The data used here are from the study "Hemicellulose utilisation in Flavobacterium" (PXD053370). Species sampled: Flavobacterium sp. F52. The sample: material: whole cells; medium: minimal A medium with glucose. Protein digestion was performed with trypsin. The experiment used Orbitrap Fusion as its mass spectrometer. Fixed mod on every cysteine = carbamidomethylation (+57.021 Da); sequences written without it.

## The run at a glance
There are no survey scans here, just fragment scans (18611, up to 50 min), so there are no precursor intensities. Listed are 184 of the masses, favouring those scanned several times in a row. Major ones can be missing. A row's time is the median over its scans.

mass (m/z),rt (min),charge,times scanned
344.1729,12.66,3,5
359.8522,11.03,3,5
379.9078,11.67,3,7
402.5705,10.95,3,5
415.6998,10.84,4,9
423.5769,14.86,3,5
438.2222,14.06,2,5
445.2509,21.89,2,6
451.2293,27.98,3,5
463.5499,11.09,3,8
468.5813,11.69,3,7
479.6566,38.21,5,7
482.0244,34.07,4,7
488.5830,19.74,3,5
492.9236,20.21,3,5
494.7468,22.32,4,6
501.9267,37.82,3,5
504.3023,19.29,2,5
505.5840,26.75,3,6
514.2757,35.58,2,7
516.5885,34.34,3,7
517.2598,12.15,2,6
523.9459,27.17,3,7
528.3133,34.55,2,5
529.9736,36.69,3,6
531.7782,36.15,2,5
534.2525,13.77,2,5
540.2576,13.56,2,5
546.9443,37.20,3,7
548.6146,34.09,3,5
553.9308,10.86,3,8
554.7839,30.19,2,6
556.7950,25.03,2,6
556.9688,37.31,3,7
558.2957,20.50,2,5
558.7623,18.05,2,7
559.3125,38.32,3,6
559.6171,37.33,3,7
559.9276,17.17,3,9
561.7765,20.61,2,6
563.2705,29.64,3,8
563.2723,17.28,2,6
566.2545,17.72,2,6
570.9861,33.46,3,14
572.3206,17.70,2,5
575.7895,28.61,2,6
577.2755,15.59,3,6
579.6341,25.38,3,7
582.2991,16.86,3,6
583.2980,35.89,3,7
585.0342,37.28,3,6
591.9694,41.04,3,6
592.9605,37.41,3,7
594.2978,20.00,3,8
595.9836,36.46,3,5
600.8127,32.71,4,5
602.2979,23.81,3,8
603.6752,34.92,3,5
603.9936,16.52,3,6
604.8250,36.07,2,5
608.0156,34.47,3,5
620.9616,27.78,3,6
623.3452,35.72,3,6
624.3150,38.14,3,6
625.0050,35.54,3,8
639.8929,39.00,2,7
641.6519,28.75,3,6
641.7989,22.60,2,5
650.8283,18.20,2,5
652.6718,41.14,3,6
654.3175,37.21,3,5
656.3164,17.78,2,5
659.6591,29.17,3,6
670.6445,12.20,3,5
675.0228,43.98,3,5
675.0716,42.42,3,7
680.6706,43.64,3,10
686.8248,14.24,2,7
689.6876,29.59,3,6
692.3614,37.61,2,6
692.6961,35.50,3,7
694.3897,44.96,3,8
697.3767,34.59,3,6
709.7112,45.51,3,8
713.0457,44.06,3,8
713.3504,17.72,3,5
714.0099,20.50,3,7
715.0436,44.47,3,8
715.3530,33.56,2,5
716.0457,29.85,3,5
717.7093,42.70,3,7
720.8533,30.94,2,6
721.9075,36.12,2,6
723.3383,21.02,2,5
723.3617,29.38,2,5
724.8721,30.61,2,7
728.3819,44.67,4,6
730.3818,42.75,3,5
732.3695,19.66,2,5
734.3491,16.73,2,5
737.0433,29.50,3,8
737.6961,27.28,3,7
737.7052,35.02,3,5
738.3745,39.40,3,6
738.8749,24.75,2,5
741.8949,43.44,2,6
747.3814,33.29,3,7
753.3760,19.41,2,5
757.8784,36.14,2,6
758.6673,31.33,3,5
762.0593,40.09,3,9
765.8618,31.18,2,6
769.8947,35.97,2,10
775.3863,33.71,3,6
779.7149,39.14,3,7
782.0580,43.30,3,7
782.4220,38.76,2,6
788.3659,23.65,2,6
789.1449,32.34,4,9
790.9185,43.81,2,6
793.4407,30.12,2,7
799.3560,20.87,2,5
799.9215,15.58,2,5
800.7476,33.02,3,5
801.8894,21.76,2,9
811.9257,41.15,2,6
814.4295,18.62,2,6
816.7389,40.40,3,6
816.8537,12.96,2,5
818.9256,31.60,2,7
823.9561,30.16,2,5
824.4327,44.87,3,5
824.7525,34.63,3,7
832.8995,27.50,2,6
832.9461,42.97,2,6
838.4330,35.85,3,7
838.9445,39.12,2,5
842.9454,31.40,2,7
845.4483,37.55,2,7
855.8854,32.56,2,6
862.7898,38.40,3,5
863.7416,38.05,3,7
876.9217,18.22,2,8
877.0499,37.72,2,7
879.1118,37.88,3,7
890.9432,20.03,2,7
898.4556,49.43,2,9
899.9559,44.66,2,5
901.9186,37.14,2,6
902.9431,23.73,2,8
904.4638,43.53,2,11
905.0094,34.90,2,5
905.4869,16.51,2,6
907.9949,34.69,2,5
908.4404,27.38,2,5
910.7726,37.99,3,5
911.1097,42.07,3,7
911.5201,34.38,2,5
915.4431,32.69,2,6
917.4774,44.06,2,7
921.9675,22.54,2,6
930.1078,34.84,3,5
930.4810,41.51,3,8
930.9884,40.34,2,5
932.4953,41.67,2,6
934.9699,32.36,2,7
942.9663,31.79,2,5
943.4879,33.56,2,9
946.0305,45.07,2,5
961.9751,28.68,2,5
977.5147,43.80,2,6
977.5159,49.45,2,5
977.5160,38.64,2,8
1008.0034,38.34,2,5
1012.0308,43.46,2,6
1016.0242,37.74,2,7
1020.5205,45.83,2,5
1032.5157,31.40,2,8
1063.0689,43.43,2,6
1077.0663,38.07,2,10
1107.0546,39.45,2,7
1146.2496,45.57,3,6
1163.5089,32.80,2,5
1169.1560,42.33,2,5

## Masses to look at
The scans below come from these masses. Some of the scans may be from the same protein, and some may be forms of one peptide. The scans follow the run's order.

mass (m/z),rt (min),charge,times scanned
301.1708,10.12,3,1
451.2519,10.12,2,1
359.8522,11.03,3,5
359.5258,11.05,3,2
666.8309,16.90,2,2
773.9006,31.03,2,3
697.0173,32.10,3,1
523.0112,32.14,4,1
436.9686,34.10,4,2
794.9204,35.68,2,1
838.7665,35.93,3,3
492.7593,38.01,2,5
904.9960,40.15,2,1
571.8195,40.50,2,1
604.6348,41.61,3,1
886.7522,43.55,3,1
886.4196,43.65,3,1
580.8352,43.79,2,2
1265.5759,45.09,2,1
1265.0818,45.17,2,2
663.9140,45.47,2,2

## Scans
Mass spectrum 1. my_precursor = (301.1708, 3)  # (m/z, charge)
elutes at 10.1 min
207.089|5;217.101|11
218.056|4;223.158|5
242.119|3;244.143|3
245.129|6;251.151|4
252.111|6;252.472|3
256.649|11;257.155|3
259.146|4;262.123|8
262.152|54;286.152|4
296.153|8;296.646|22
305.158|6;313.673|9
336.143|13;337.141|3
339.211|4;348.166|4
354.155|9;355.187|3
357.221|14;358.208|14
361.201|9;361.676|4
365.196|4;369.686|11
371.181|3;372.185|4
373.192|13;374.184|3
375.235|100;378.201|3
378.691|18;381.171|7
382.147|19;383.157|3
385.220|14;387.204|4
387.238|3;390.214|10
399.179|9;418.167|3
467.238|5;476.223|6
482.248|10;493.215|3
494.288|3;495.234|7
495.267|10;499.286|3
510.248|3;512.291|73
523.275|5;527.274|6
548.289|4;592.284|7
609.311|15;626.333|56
What it could be:
* KFNHLSR (0.99)
Marked peaks: 262.152 y2; 375.235 y3; 512.291 y4; 256.649 y4++; 626.333 y5; 313.673 y5++; 387.204 y6++; 390.214 b3; 527.274 b4; 244.143 y2-H2O; 245.129 y2-NH3; 357.221 y3-H2O; 358.208 y3-NH3; 494.288 y4-H2O; 495.267 y4-NH3; 609.311 y5-NH3; 305.158 y5-NH3++; 378.201 y6-H2O++; 378.691 y6-NH3++; 259.146 b2-NH3; 373.192 b3-NH3; 510.248 b4-NH3; 355.187 b6-H2O++; 251.151 int. HL; 252.111 int. NH; 365.196 int. NHL; 399.179 int. FNH

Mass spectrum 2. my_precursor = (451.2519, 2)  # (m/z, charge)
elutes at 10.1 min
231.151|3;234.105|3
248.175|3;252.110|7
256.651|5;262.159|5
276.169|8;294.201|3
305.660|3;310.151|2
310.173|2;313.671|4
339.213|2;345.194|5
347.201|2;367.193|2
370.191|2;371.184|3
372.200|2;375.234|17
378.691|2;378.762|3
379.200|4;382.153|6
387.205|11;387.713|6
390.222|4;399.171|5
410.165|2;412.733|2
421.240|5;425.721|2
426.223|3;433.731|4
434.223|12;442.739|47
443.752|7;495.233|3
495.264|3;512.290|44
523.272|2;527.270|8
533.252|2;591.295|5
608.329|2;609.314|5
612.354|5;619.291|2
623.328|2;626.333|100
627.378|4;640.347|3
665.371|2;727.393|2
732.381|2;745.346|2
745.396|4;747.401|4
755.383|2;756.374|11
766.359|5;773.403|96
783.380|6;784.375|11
The same neutral mass as scan 1, at another charge and at about the same time. Shared peaks include scan 1's b4, y3, y4, y4++, y5, y5++ and y6++.
What it could be:
* KFNHLSR (0.99)
Marked peaks: 375.234 y3; 512.290 y4; 256.651 y4++; 626.333 y5; 313.671 y5++; 773.403 y6; 387.205 y6++; 276.169 b2; 527.270 b4; 640.347 b5; 727.393 b6; 495.264 y4-NH3; 608.329 y5-H2O; 609.314 y5-NH3; 755.383 y6-H2O; 756.374 y6-NH3; 378.691 y6-NH3++; 372.200 b3-H2O; 623.328 b5-NH3; 248.175 a2; 442.739 prec-NH3++; 252.110 int. NH

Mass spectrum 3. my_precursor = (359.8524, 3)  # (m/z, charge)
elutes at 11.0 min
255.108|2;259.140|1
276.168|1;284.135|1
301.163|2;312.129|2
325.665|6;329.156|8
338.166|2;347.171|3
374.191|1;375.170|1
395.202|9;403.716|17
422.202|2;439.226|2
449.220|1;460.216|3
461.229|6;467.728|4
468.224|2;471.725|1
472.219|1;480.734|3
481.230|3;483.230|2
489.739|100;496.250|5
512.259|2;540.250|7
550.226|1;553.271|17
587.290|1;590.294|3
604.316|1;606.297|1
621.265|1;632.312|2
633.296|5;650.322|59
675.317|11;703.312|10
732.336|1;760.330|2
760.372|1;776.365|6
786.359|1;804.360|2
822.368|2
What it could be:
* VGDRPGGYTR (0.99)
Marked peaks: 276.168 y2; 439.226 y3; 496.250 y4; 553.271 y5; 650.322 y6; 325.665 y6++; 403.716 y7++; 461.229 y8++; 489.739 y9++; 259.140 y2-NH3; 422.202 y3-NH3; 632.312 y6-H2O; 633.296 y6-NH3; 395.202 y7-NH3++; 480.734 y9-H2O++; 481.230 y9-NH3++; 329.156 int. GDR

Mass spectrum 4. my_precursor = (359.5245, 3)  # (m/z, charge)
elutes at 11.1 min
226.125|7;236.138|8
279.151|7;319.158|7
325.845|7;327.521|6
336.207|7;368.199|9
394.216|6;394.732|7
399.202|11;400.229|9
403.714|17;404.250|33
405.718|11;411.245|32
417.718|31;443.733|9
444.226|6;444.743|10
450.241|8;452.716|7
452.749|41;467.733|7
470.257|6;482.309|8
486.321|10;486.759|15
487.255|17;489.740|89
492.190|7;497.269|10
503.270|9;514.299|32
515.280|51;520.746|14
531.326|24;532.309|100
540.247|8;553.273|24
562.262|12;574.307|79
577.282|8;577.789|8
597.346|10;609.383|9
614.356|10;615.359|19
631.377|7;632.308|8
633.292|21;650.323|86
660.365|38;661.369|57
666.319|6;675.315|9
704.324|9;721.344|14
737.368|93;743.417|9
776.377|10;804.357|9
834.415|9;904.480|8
What it could be:
* NKPYYHVR (0.95)
Marked peaks: 411.245 y3; 574.307 y4; 737.368 y5; 834.415 y6; 417.718 y6++; 503.270 b4; 666.319 b5; 394.216 y3-NH3; 279.151 y4-NH3++

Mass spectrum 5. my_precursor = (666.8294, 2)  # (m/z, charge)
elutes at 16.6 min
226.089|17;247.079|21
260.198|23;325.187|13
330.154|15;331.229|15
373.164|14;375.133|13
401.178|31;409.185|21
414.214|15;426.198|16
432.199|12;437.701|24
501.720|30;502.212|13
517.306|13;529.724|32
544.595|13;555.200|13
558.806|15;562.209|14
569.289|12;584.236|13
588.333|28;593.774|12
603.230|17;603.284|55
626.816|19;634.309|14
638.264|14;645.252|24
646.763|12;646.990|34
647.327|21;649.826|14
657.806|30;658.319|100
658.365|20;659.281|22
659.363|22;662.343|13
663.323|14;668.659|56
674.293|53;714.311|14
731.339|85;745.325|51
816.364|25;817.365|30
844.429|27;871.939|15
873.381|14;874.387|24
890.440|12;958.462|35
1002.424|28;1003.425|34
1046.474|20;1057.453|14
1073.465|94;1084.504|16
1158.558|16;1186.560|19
What it could be:
* RDECIAAGEAIK (0.99)
Marked peaks: 260.198 y2; 331.229 y3; 517.306 y5; 588.333 y6; 659.363 y7; 401.178 b3; 674.293 b5; 745.325 b6; 373.164 b6++; 816.364 b7; 873.381 b8; 1002.424 b9; 501.720 b9++; 1073.465 b10; 1186.560 b11; 593.774 b11++; 1158.558 y11-H2O; 658.319 prec-NH3++; 1003.425 b9 iso1

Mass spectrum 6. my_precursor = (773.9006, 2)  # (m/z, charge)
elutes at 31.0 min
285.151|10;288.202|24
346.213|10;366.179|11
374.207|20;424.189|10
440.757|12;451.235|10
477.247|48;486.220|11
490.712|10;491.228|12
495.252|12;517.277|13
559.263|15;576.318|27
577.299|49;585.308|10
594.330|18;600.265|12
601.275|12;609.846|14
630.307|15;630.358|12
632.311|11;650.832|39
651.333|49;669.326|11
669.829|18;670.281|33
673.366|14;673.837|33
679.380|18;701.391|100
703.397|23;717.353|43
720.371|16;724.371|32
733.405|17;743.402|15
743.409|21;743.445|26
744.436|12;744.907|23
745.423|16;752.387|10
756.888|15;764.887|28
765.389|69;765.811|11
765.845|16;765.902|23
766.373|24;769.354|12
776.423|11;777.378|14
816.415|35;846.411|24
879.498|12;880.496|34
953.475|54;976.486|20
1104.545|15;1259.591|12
What it could be:
* VFFTVHDPTTLNR (0.99)
Marked peaks: 701.391 y6; 816.415 y7; 953.475 y8; 477.247 y8++; 577.299 y10++; 650.832 y11++; 724.371 y12++; 495.252 b4; 594.330 b5; 846.411 b7; 576.318 b5-H2O; 764.887 prec-H2O++; 765.389 prec-NH3++; 651.333 y11++ iso1

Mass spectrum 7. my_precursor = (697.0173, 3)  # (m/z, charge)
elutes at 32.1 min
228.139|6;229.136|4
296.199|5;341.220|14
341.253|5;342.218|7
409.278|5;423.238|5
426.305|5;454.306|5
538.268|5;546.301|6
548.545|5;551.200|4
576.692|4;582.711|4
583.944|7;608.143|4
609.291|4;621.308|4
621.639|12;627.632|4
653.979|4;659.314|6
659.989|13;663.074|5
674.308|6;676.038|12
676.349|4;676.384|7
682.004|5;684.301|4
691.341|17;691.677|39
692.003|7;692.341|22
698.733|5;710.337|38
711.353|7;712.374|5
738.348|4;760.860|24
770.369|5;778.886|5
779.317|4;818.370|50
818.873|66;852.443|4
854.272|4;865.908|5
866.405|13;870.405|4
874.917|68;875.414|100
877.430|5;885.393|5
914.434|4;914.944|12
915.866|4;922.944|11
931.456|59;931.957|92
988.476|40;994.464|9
What it could be:
* INILDTPGHKDFAEDTFR (0.99)
Marked peaks: 423.238 y3; 538.268 y4; 738.348 y6; 885.393 y7; 710.337 y12++; 760.860 y13++; 818.370 y14++; 874.917 y15++; 931.456 y16++; 621.308 y16+++; 988.476 y17++; 228.139 b2; 341.220 b3; 454.306 b4; 676.349 b12++; 865.908 y15-H2O++; 866.405 y15-NH3++; 922.944 y16-NH3++; 875.414 b16-H2O++; 426.305 a4; 691.341 prec-NH3+++; 691.677 prec-NH3+++ iso1; 818.873 y14++ iso1; 931.957 y16++ iso1

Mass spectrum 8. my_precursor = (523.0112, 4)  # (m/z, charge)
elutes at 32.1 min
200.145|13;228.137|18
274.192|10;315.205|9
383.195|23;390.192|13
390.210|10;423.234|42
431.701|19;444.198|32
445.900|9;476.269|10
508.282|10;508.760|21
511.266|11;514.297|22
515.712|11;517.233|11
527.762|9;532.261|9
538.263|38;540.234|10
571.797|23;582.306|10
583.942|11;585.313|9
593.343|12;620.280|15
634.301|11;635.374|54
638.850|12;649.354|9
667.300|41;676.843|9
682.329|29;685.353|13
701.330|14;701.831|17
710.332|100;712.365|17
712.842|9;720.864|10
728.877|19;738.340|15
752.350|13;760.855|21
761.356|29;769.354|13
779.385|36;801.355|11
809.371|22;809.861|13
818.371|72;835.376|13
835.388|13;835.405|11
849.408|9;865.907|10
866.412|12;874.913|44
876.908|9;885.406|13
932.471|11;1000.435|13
Same neutral mass as scan 7, at another charge and at about the same time. Recurring here: scan 7's y3, y4, y6, y7, y12++, y13++, y14++ and y15++.
What it could be:
* INILDTPGHKDFAEDTFR (0.99)
Marked peaks: 423.234 y3; 538.263 y4; 667.300 y5; 738.340 y6; 885.406 y7; 1000.435 y8; 710.332 y12++; 760.855 y13++; 818.371 y14++; 874.913 y15++; 228.137 b2; 701.330 y12-H2O++; 701.831 y12-NH3++; 752.350 y13-NH3++; 809.371 y14-H2O++; 809.861 y14-NH3++; 865.907 y15-H2O++; 682.329 int. PGHKDF; 761.356 y13++ iso1; 866.412 y15-H2O++ iso1

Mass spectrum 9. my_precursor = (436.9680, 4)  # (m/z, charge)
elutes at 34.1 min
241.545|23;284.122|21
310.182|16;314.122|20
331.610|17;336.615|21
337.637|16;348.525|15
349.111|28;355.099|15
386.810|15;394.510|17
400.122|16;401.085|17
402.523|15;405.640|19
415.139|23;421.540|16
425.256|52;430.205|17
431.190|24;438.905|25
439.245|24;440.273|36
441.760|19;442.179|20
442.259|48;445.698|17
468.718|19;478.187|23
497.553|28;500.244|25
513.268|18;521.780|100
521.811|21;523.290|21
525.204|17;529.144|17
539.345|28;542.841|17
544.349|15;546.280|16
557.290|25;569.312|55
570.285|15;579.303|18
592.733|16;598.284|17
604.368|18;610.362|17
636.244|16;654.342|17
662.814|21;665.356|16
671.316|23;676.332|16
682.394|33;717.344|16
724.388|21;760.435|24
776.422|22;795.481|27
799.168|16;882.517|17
What it could be:
* AMLANMACSLIEHKR (0.90)
Marked peaks: 440.273 y3; 569.312 y4; 682.394 y5; 795.481 y6; 882.517 y7; 441.760 y7++; 521.780 y8++; 557.290 y9++; 513.268 y8-NH3++; 671.316 y11-NH3++

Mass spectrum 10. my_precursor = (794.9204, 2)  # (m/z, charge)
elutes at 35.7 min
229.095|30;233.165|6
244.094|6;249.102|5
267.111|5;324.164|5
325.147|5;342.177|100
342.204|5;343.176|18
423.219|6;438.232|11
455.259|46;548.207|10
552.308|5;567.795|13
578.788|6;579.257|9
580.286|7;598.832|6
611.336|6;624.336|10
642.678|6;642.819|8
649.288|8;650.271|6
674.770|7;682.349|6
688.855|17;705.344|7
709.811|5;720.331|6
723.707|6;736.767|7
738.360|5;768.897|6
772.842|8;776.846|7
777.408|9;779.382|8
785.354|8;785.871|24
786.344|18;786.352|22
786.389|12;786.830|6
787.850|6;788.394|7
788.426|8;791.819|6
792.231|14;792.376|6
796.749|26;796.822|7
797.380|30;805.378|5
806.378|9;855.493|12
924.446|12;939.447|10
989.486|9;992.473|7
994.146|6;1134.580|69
What it could be:
* NNIIPIGVTSMSAGSK (0.90)
Marked peaks: 924.446 y10; 1134.580 y12; 567.795 y12++; 624.336 y13++; 229.095 b2; 342.177 b3; 455.259 b4; 552.308 b5; 649.288 y7-H2O; 324.164 b3-H2O; 325.147 b3-NH3; 438.232 b4-NH3

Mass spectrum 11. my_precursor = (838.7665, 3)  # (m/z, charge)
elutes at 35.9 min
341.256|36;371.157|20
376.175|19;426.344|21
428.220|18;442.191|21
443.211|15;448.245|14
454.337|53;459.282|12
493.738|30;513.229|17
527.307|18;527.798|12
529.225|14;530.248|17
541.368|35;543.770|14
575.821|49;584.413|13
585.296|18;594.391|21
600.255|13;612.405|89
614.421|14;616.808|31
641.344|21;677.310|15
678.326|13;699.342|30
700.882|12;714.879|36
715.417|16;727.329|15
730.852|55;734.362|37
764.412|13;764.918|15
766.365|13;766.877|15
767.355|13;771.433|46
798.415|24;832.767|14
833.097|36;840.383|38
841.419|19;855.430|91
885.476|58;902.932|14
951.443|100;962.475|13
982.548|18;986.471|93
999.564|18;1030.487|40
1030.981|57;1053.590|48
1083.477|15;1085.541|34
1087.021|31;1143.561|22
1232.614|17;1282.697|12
What it could be: unidentified
Several fragments fit a peptide of similar m/z: KVIISAPSADAPMFVMGVNHETAK, 3+, precursor 838.43. Ions: 341.256 b3; 454.337 b4; 541.368 b5; 585.296 y5; 612.405 b6; 699.342 y6; 798.415 y7; 855.430 y8; 986.471 y9; 1053.590 b11; 1085.541 y10; 1232.614 y11

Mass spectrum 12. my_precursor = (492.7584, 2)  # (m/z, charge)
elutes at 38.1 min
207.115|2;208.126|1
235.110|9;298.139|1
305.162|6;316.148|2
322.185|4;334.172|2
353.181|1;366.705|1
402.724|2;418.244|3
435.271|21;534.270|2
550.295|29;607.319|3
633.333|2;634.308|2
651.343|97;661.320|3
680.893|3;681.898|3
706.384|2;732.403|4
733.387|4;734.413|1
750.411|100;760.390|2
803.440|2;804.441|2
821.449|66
What it could be:
* YAVTDLFR (0.99)
Marked peaks: 322.185 y2; 435.271 y3; 550.295 y4; 651.343 y5; 750.411 y6; 821.449 y7; 235.110 b2; 334.172 b3; 305.162 y2-NH3; 418.244 y3-NH3; 633.333 y5-H2O; 634.308 y5-NH3; 732.403 y6-H2O; 733.387 y6-NH3; 366.705 y6-H2O++; 803.440 y7-H2O; 207.115 a2; 298.139 int. VTD-H2O; 316.148 int. VTD

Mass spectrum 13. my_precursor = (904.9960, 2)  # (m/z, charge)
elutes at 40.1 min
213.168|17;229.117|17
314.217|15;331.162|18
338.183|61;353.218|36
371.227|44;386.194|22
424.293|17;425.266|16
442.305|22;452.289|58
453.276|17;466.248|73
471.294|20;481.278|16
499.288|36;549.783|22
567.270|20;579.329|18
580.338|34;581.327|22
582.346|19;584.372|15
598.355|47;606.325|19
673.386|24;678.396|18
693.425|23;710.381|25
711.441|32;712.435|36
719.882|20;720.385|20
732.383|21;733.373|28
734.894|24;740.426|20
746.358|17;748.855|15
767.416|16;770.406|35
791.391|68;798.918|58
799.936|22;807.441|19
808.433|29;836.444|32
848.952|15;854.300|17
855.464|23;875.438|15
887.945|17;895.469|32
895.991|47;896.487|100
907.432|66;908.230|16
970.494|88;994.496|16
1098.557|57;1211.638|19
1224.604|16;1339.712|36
What it could be:
* VIGTVGALQYEVIQYR (0.99)
Marked peaks: 338.183 y2; 466.248 y3; 579.329 y4; 678.396 y5; 807.441 y6; 970.494 y7; 1098.557 y8; 549.783 y8++; 1211.638 y9; 606.325 y9++; 1339.712 y11; 719.882 y12++; 770.406 y13++; 798.918 y14++; 855.464 y15++; 371.227 b4; 598.355 b7; 711.441 b8; 353.218 b4-H2O; 452.289 b5-H2O; 580.338 b7-H2O; 693.425 b8-H2O; 895.991 prec-H2O++; 896.487 prec-NH3++; 229.117 int. EV; 720.385 y12++ iso1

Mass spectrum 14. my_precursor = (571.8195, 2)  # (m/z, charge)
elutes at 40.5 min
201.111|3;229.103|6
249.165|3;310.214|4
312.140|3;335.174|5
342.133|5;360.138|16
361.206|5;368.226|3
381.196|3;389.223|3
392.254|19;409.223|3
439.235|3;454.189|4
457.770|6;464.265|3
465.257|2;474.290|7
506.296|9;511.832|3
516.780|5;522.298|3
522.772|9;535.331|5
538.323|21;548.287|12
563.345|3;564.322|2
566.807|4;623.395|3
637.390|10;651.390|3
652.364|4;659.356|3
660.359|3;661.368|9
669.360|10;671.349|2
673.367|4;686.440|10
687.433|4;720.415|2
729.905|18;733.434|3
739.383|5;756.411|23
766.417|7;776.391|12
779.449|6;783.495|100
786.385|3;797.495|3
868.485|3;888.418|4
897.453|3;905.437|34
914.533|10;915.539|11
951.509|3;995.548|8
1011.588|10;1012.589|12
What it could be:
* MPMPIVLDVK (0.99)
Marked peaks: 361.206 y3; 474.290 y4; 686.440 y6; 783.495 y7; 392.254 y7++; 914.533 y8; 457.770 y8++; 1011.588 y9; 506.296 y9++; 229.103 b2; 360.138 b3; 897.453 b8; 342.133 b3-H2O; 439.235 int. PMPI; 538.323 int. PIVLD; 637.390 int. PIVLDV; 651.390 int. PMPIVL; 1012.589 y9 iso1

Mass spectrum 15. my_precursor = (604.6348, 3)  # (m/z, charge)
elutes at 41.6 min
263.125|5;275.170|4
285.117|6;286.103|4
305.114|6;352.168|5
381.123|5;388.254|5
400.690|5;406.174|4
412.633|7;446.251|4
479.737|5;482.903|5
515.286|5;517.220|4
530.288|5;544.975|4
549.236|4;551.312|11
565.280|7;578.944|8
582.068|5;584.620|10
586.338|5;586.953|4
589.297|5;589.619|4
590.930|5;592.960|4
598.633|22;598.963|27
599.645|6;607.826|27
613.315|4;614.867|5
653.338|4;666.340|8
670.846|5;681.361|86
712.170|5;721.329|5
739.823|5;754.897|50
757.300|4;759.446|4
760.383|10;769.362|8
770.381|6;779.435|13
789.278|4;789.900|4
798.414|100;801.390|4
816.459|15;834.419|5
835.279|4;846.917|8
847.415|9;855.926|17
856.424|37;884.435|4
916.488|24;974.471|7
What it could be:
* TDSFFNALHLDYLQK (0.99)
Marked peaks: 275.170 y2; 388.254 y3; 551.312 y4; 666.340 y5; 779.435 y6; 916.488 y7; 515.286 y8++; 607.826 y10++; 681.361 y11++; 754.897 y12++; 798.414 y13++; 855.926 y14++; 769.362 b13++; 789.900 y13-NH3++; 846.917 y14-H2O++; 847.415 y14-NH3++; 286.103 b3-H2O; 565.280 b10-NH3++; 598.633 prec-H2O+++; 598.963 prec-NH3+++

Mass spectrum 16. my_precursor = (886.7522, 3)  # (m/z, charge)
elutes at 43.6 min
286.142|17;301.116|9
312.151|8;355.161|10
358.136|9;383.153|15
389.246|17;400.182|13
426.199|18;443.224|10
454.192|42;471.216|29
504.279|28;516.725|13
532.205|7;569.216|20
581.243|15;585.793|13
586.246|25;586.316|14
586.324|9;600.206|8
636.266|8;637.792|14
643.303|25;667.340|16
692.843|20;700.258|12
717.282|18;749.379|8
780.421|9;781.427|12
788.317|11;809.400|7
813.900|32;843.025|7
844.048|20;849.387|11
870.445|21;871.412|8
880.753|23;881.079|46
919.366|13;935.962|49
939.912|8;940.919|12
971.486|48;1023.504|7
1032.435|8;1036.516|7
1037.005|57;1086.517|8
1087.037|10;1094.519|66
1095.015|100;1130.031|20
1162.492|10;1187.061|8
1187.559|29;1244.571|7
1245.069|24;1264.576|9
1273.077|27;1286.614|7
What it could be:
* LGDNADMAMIELVDFNEIYN[Deamidated]GGKK (0.50)
* LGDNADMAMIELVDFNELYN[Deamidated]GGKK (0.50)
Marked peaks under the best match: 389.246 y4; 504.279 y5; 667.340 y6; 780.421 y7; 1023.504 y9; 585.793 y10++; 643.303 y11++; 692.843 y12++; 749.379 y13++; 813.900 y14++; 870.445 y15++; 935.962 y16++; 971.486 y17++; 1037.005 y18++; 1094.519 y19++; 1130.031 y20++; 1187.061 y21++; 1244.571 y22++; 1273.077 y23++; 286.142 b3; 400.182 b4; 471.216 b5; 586.246 b6; 717.282 b7; 788.317 b8; 919.366 b9; 1032.435 b10; 1264.576 y23-NH3++; 383.153 b4-NH3; 454.192 b5-NH3; 569.216 b6-NH3; 700.258 b7-NH3; 443.224 a5; 880.753 prec-H2O+++; 881.079 prec-NH3+++; 301.116 int. DNA; 358.136 int. GDNA; 1095.015 y19++ iso1

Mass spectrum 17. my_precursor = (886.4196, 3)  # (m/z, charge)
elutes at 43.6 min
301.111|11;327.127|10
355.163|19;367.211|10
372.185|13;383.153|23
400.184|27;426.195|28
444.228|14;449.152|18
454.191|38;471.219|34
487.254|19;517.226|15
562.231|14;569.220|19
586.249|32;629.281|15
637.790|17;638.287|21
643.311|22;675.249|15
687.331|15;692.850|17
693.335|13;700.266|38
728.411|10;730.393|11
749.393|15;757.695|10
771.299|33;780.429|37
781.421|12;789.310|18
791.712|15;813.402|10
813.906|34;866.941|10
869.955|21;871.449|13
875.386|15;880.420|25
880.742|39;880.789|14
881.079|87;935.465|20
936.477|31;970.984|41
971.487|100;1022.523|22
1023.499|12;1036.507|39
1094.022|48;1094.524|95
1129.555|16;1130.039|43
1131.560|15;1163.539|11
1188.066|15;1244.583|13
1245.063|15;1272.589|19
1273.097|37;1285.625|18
What it could be:
* LGDNADMAMIELVDFNELYNGGKK (0.65)
* LGDNADMAMIELVDFNEIYNGGKK (0.20)
Marked peaks under the best match: 1022.523 y9; 813.402 y14++; 869.955 y15++; 935.465 y16++; 970.984 y17++; 1036.507 y18++; 1094.022 y19++; 1129.555 y20++; 1272.589 y23++; 400.184 b4; 471.219 b5; 586.249 b6; 383.153 b4-NH3; 454.191 b5-NH3; 569.220 b6-NH3; 700.266 b7-NH3; 771.299 b8-NH3; 372.185 a4; 880.420 prec-H2O+++; 880.742 prec-NH3+++; 301.111 int. DNA; 449.152 int. DMAM; 487.254 int. MIEL; 881.079 prec-NH3+++ iso1; 1094.524 y19++ iso1; 1273.097 y23++ iso1

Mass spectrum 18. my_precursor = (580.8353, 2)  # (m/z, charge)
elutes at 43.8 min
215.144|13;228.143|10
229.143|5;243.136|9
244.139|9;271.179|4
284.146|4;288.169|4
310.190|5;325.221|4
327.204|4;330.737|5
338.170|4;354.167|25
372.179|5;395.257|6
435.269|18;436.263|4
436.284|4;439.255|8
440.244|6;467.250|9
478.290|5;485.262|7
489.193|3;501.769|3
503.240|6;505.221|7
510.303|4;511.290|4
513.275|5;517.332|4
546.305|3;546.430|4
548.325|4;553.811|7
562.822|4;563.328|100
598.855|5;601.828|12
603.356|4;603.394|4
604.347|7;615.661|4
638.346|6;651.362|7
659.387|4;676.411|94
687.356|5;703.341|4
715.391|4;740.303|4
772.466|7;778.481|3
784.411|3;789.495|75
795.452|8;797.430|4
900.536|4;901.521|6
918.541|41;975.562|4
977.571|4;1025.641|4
What it could be:
* ELELLQFIR (0.99)
Marked peaks: 435.269 y3; 563.328 y4; 676.411 y5; 789.495 y6; 395.257 y6++; 918.541 y7; 243.136 b2; 372.179 b3; 485.262 b4; 271.179 y2-NH3; 546.305 y4-NH3; 659.387 y5-NH3; 772.466 y6-NH3; 900.536 y7-H2O; 901.521 y7-NH3; 354.167 b3-H2O; 467.250 b4-H2O

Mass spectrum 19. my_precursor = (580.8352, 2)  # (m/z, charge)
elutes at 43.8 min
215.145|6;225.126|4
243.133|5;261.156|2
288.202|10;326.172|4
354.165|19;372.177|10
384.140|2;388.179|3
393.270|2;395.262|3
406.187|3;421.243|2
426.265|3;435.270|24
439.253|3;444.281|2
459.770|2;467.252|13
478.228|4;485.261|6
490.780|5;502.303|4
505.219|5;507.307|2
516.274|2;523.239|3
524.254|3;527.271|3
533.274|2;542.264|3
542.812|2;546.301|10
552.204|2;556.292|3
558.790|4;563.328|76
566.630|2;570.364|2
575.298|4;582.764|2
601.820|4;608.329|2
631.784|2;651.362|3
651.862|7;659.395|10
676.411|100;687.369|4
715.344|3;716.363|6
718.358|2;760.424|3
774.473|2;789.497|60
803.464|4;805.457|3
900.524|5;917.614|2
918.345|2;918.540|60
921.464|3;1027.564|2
Same precursor as scan 18 and at about the same time. The peaks in common include scan 18's b2, b3, b4, y3, y4, y5, y6 and y7.
What it could be:
* ELELLQFIR (0.99)
Marked peaks: 288.202 y2; 435.270 y3; 563.328 y4; 676.411 y5; 789.497 y6; 918.540 y7; 459.770 y7++; 243.133 b2; 372.177 b3; 485.261 b4; 546.301 y4-NH3; 900.524 y7-H2O; 507.307 y8-H2O++; 225.126 b2-H2O; 354.165 b3-H2O; 467.252 b4-H2O; 502.303 int. LLQF

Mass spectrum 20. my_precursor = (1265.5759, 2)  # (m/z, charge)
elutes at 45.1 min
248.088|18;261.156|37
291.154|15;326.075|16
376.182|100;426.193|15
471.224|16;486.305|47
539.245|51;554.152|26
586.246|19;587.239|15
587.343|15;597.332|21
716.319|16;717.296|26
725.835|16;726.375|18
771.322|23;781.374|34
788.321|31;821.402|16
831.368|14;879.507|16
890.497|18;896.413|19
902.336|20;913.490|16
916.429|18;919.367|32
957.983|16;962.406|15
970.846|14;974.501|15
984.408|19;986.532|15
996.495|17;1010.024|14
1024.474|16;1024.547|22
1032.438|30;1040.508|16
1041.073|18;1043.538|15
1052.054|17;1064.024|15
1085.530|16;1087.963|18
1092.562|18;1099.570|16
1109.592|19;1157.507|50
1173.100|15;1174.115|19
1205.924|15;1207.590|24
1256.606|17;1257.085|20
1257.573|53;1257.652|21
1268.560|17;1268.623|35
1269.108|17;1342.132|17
What it could be:
* LGDNADMAMIELVDFNEIYN[Deamidated]GGK (0.20)
* LGDNADMAMIELVDFNELYN[Deamidated]GGK (0.20)
Marked peaks under the best match: 261.156 y3; 376.182 y4; 539.245 y5; 781.374 y7; 1157.507 y10; 471.224 b5; 586.246 b6; 717.296 b7; 788.321 b8; 919.367 b9; 1032.438 b10; 1024.474 y9-H2O; 902.336 b9-NH3; 1257.573 b12-NH3; 1257.085 prec-NH3++

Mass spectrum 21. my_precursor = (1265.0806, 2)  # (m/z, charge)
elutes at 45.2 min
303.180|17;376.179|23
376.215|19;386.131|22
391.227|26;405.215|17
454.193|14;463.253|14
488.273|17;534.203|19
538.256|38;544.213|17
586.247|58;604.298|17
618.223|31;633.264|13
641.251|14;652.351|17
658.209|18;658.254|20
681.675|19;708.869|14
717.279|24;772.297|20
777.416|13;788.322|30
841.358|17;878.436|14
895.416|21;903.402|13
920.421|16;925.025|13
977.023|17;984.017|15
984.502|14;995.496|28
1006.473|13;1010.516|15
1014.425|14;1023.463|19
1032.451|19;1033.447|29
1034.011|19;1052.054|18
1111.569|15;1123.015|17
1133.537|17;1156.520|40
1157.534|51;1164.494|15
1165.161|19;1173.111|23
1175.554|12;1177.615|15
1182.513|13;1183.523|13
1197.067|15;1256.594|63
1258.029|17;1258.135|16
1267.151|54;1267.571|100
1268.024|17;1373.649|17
What it could be:
* LGDNADMAMIELVDFNELYNGGK (0.65)
* LGDNADMAMIELVDFNEIYNGGK (0.20)
Marked peaks under the best match: 538.256 y5; 1156.520 y10; 586.247 b6; 717.279 b7; 788.322 b8; 1032.451 b10; 1373.649 b13; 454.193 b5-NH3; 1014.425 b10-H2O; 1256.594 prec-NH3++

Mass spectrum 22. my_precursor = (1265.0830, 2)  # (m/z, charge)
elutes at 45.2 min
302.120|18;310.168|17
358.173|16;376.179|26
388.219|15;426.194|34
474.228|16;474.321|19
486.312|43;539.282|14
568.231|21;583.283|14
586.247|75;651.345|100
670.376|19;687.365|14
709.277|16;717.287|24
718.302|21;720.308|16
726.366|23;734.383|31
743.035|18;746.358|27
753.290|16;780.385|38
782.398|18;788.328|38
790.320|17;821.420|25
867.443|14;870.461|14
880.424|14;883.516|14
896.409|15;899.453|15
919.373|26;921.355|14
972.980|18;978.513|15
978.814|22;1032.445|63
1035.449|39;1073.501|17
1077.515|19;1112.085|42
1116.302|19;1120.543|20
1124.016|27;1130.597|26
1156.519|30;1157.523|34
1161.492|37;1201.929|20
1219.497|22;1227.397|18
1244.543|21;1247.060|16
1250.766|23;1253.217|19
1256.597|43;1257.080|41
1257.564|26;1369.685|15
What it could be:
* LGDNADMAMIELVDFNELYNGGK (0.65)
* LGDNADMAMIELVDFNEIYNGGK (0.20)
Marked peaks under the best match: 651.345 y6; 780.385 y7; 1156.519 y10; 586.247 b6; 717.287 b7; 788.328 b8; 919.373 b9; 1032.445 b10; 1161.492 b11; 358.173 y4-NH3; 568.231 b6-H2O; 1257.564 b12-NH3; 1157.523 y10 iso1

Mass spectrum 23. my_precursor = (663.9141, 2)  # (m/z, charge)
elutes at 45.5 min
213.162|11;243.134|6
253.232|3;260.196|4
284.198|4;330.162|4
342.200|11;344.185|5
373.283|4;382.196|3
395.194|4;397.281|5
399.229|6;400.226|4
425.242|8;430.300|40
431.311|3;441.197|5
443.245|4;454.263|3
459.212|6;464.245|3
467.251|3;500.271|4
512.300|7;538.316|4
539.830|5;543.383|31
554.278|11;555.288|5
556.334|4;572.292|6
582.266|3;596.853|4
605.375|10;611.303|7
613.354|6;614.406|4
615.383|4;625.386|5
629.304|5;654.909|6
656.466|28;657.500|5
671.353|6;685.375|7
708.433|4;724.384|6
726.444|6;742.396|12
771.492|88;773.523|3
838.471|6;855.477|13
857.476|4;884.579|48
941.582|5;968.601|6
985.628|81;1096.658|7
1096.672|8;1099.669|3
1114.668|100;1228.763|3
What it could be:
* VIETLDLLGLLK (0.99)
Marked peaks: 260.196 y2; 373.283 y3; 430.300 y4; 543.383 y5; 656.466 y6; 771.492 y7; 884.579 y8; 985.628 y9; 1114.668 y10; 213.162 b2; 342.200 b3; 443.245 b4; 556.334 b5; 671.353 b6; 968.601 y9-NH3; 1096.658 y10-H2O; 605.375 y11-H2O++; 425.242 b4-H2O; 538.316 b5-H2O; 654.909 prec-H2O++; 243.134 int. IE; 284.198 int. LLG; 397.281 int. LLGL

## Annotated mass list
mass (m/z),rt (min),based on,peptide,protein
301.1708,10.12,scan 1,KFNHLSR,rplQ
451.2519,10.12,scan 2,KFNHLSR,rplQ
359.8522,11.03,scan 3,VGDRPGGYTR,rplQ
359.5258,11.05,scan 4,NKPYYHVR,prfC
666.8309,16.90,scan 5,RDECIAAGEAIK,-
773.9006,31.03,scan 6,VFFTVHDPTTLNR,Peptide methionine sulfoxide reductase MsrA (A0AAC9GIJ1)
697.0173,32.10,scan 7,INILDTPGHKDFAEDTFR,prfC
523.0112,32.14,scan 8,INILDTPGHKDFAEDTFR,prfC
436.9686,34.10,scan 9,AMLANMACSLIEHKR,rplQ
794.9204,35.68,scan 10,NNIIPIGVTSMSAGSK,thiH
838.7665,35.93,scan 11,unknown,-
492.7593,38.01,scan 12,YAVTDLFR,rplQ
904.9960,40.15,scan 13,VIGTVGALQYEVIQYR,prfC
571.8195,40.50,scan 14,MPMPIVLDVK,Aminopeptidase N-like protein (A0A444VZW4)
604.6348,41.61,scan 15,TDSFFNALHLDYLQK,thiH
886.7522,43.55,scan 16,LGDNADMAMIELVDFNEIYN[Deamidated]GGKK (I or L uncertain),rplQ
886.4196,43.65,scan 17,LGDNADMAMIELVDFNELYNGGKK (I or L uncertain),rplQ
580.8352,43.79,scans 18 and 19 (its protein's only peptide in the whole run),ELELLQFIR,ykfB (rests on one peptide)
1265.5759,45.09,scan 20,LGDNADMAMIELVDFNEIYN[Deamidated]GGK (only a guess),"rplQ, if the peptide is right"
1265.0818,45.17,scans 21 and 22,LGDNADMAMIELVDFNELYNGGK (I or L uncertain),rplQ
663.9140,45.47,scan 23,VIETLDLLGLLK,ybhF

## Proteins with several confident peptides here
- Scans 1, 2, 3, 9, 12, 16, 17, 21 and 22: 7 peptides of Large ribosomal subunit protein bL17 (rplQ, A0A1G5J9F7, Flavobacterium anhuiense). These scans cover residues 6-12, 19-33, 74-81, 87-96 and 104-127 of its 163 residues. Scan 20 may belong here too.
- Scans 4, 7, 8 and 13: 3 peptides of Peptide chain release factor 3 (prfC, A0ABY0M6B8, Flavobacterium anhuiense). These scans cover residues 81-98, 326-333 and 435-450 of its 530 residues.
- Scans 10 and 15: 2 peptides of 2-iminoacetate synthase (thiH, A0AAC9GH67, Flavobacterium anhuiense). These scans cover residues 233-247 and 307-322 of its 370 residues.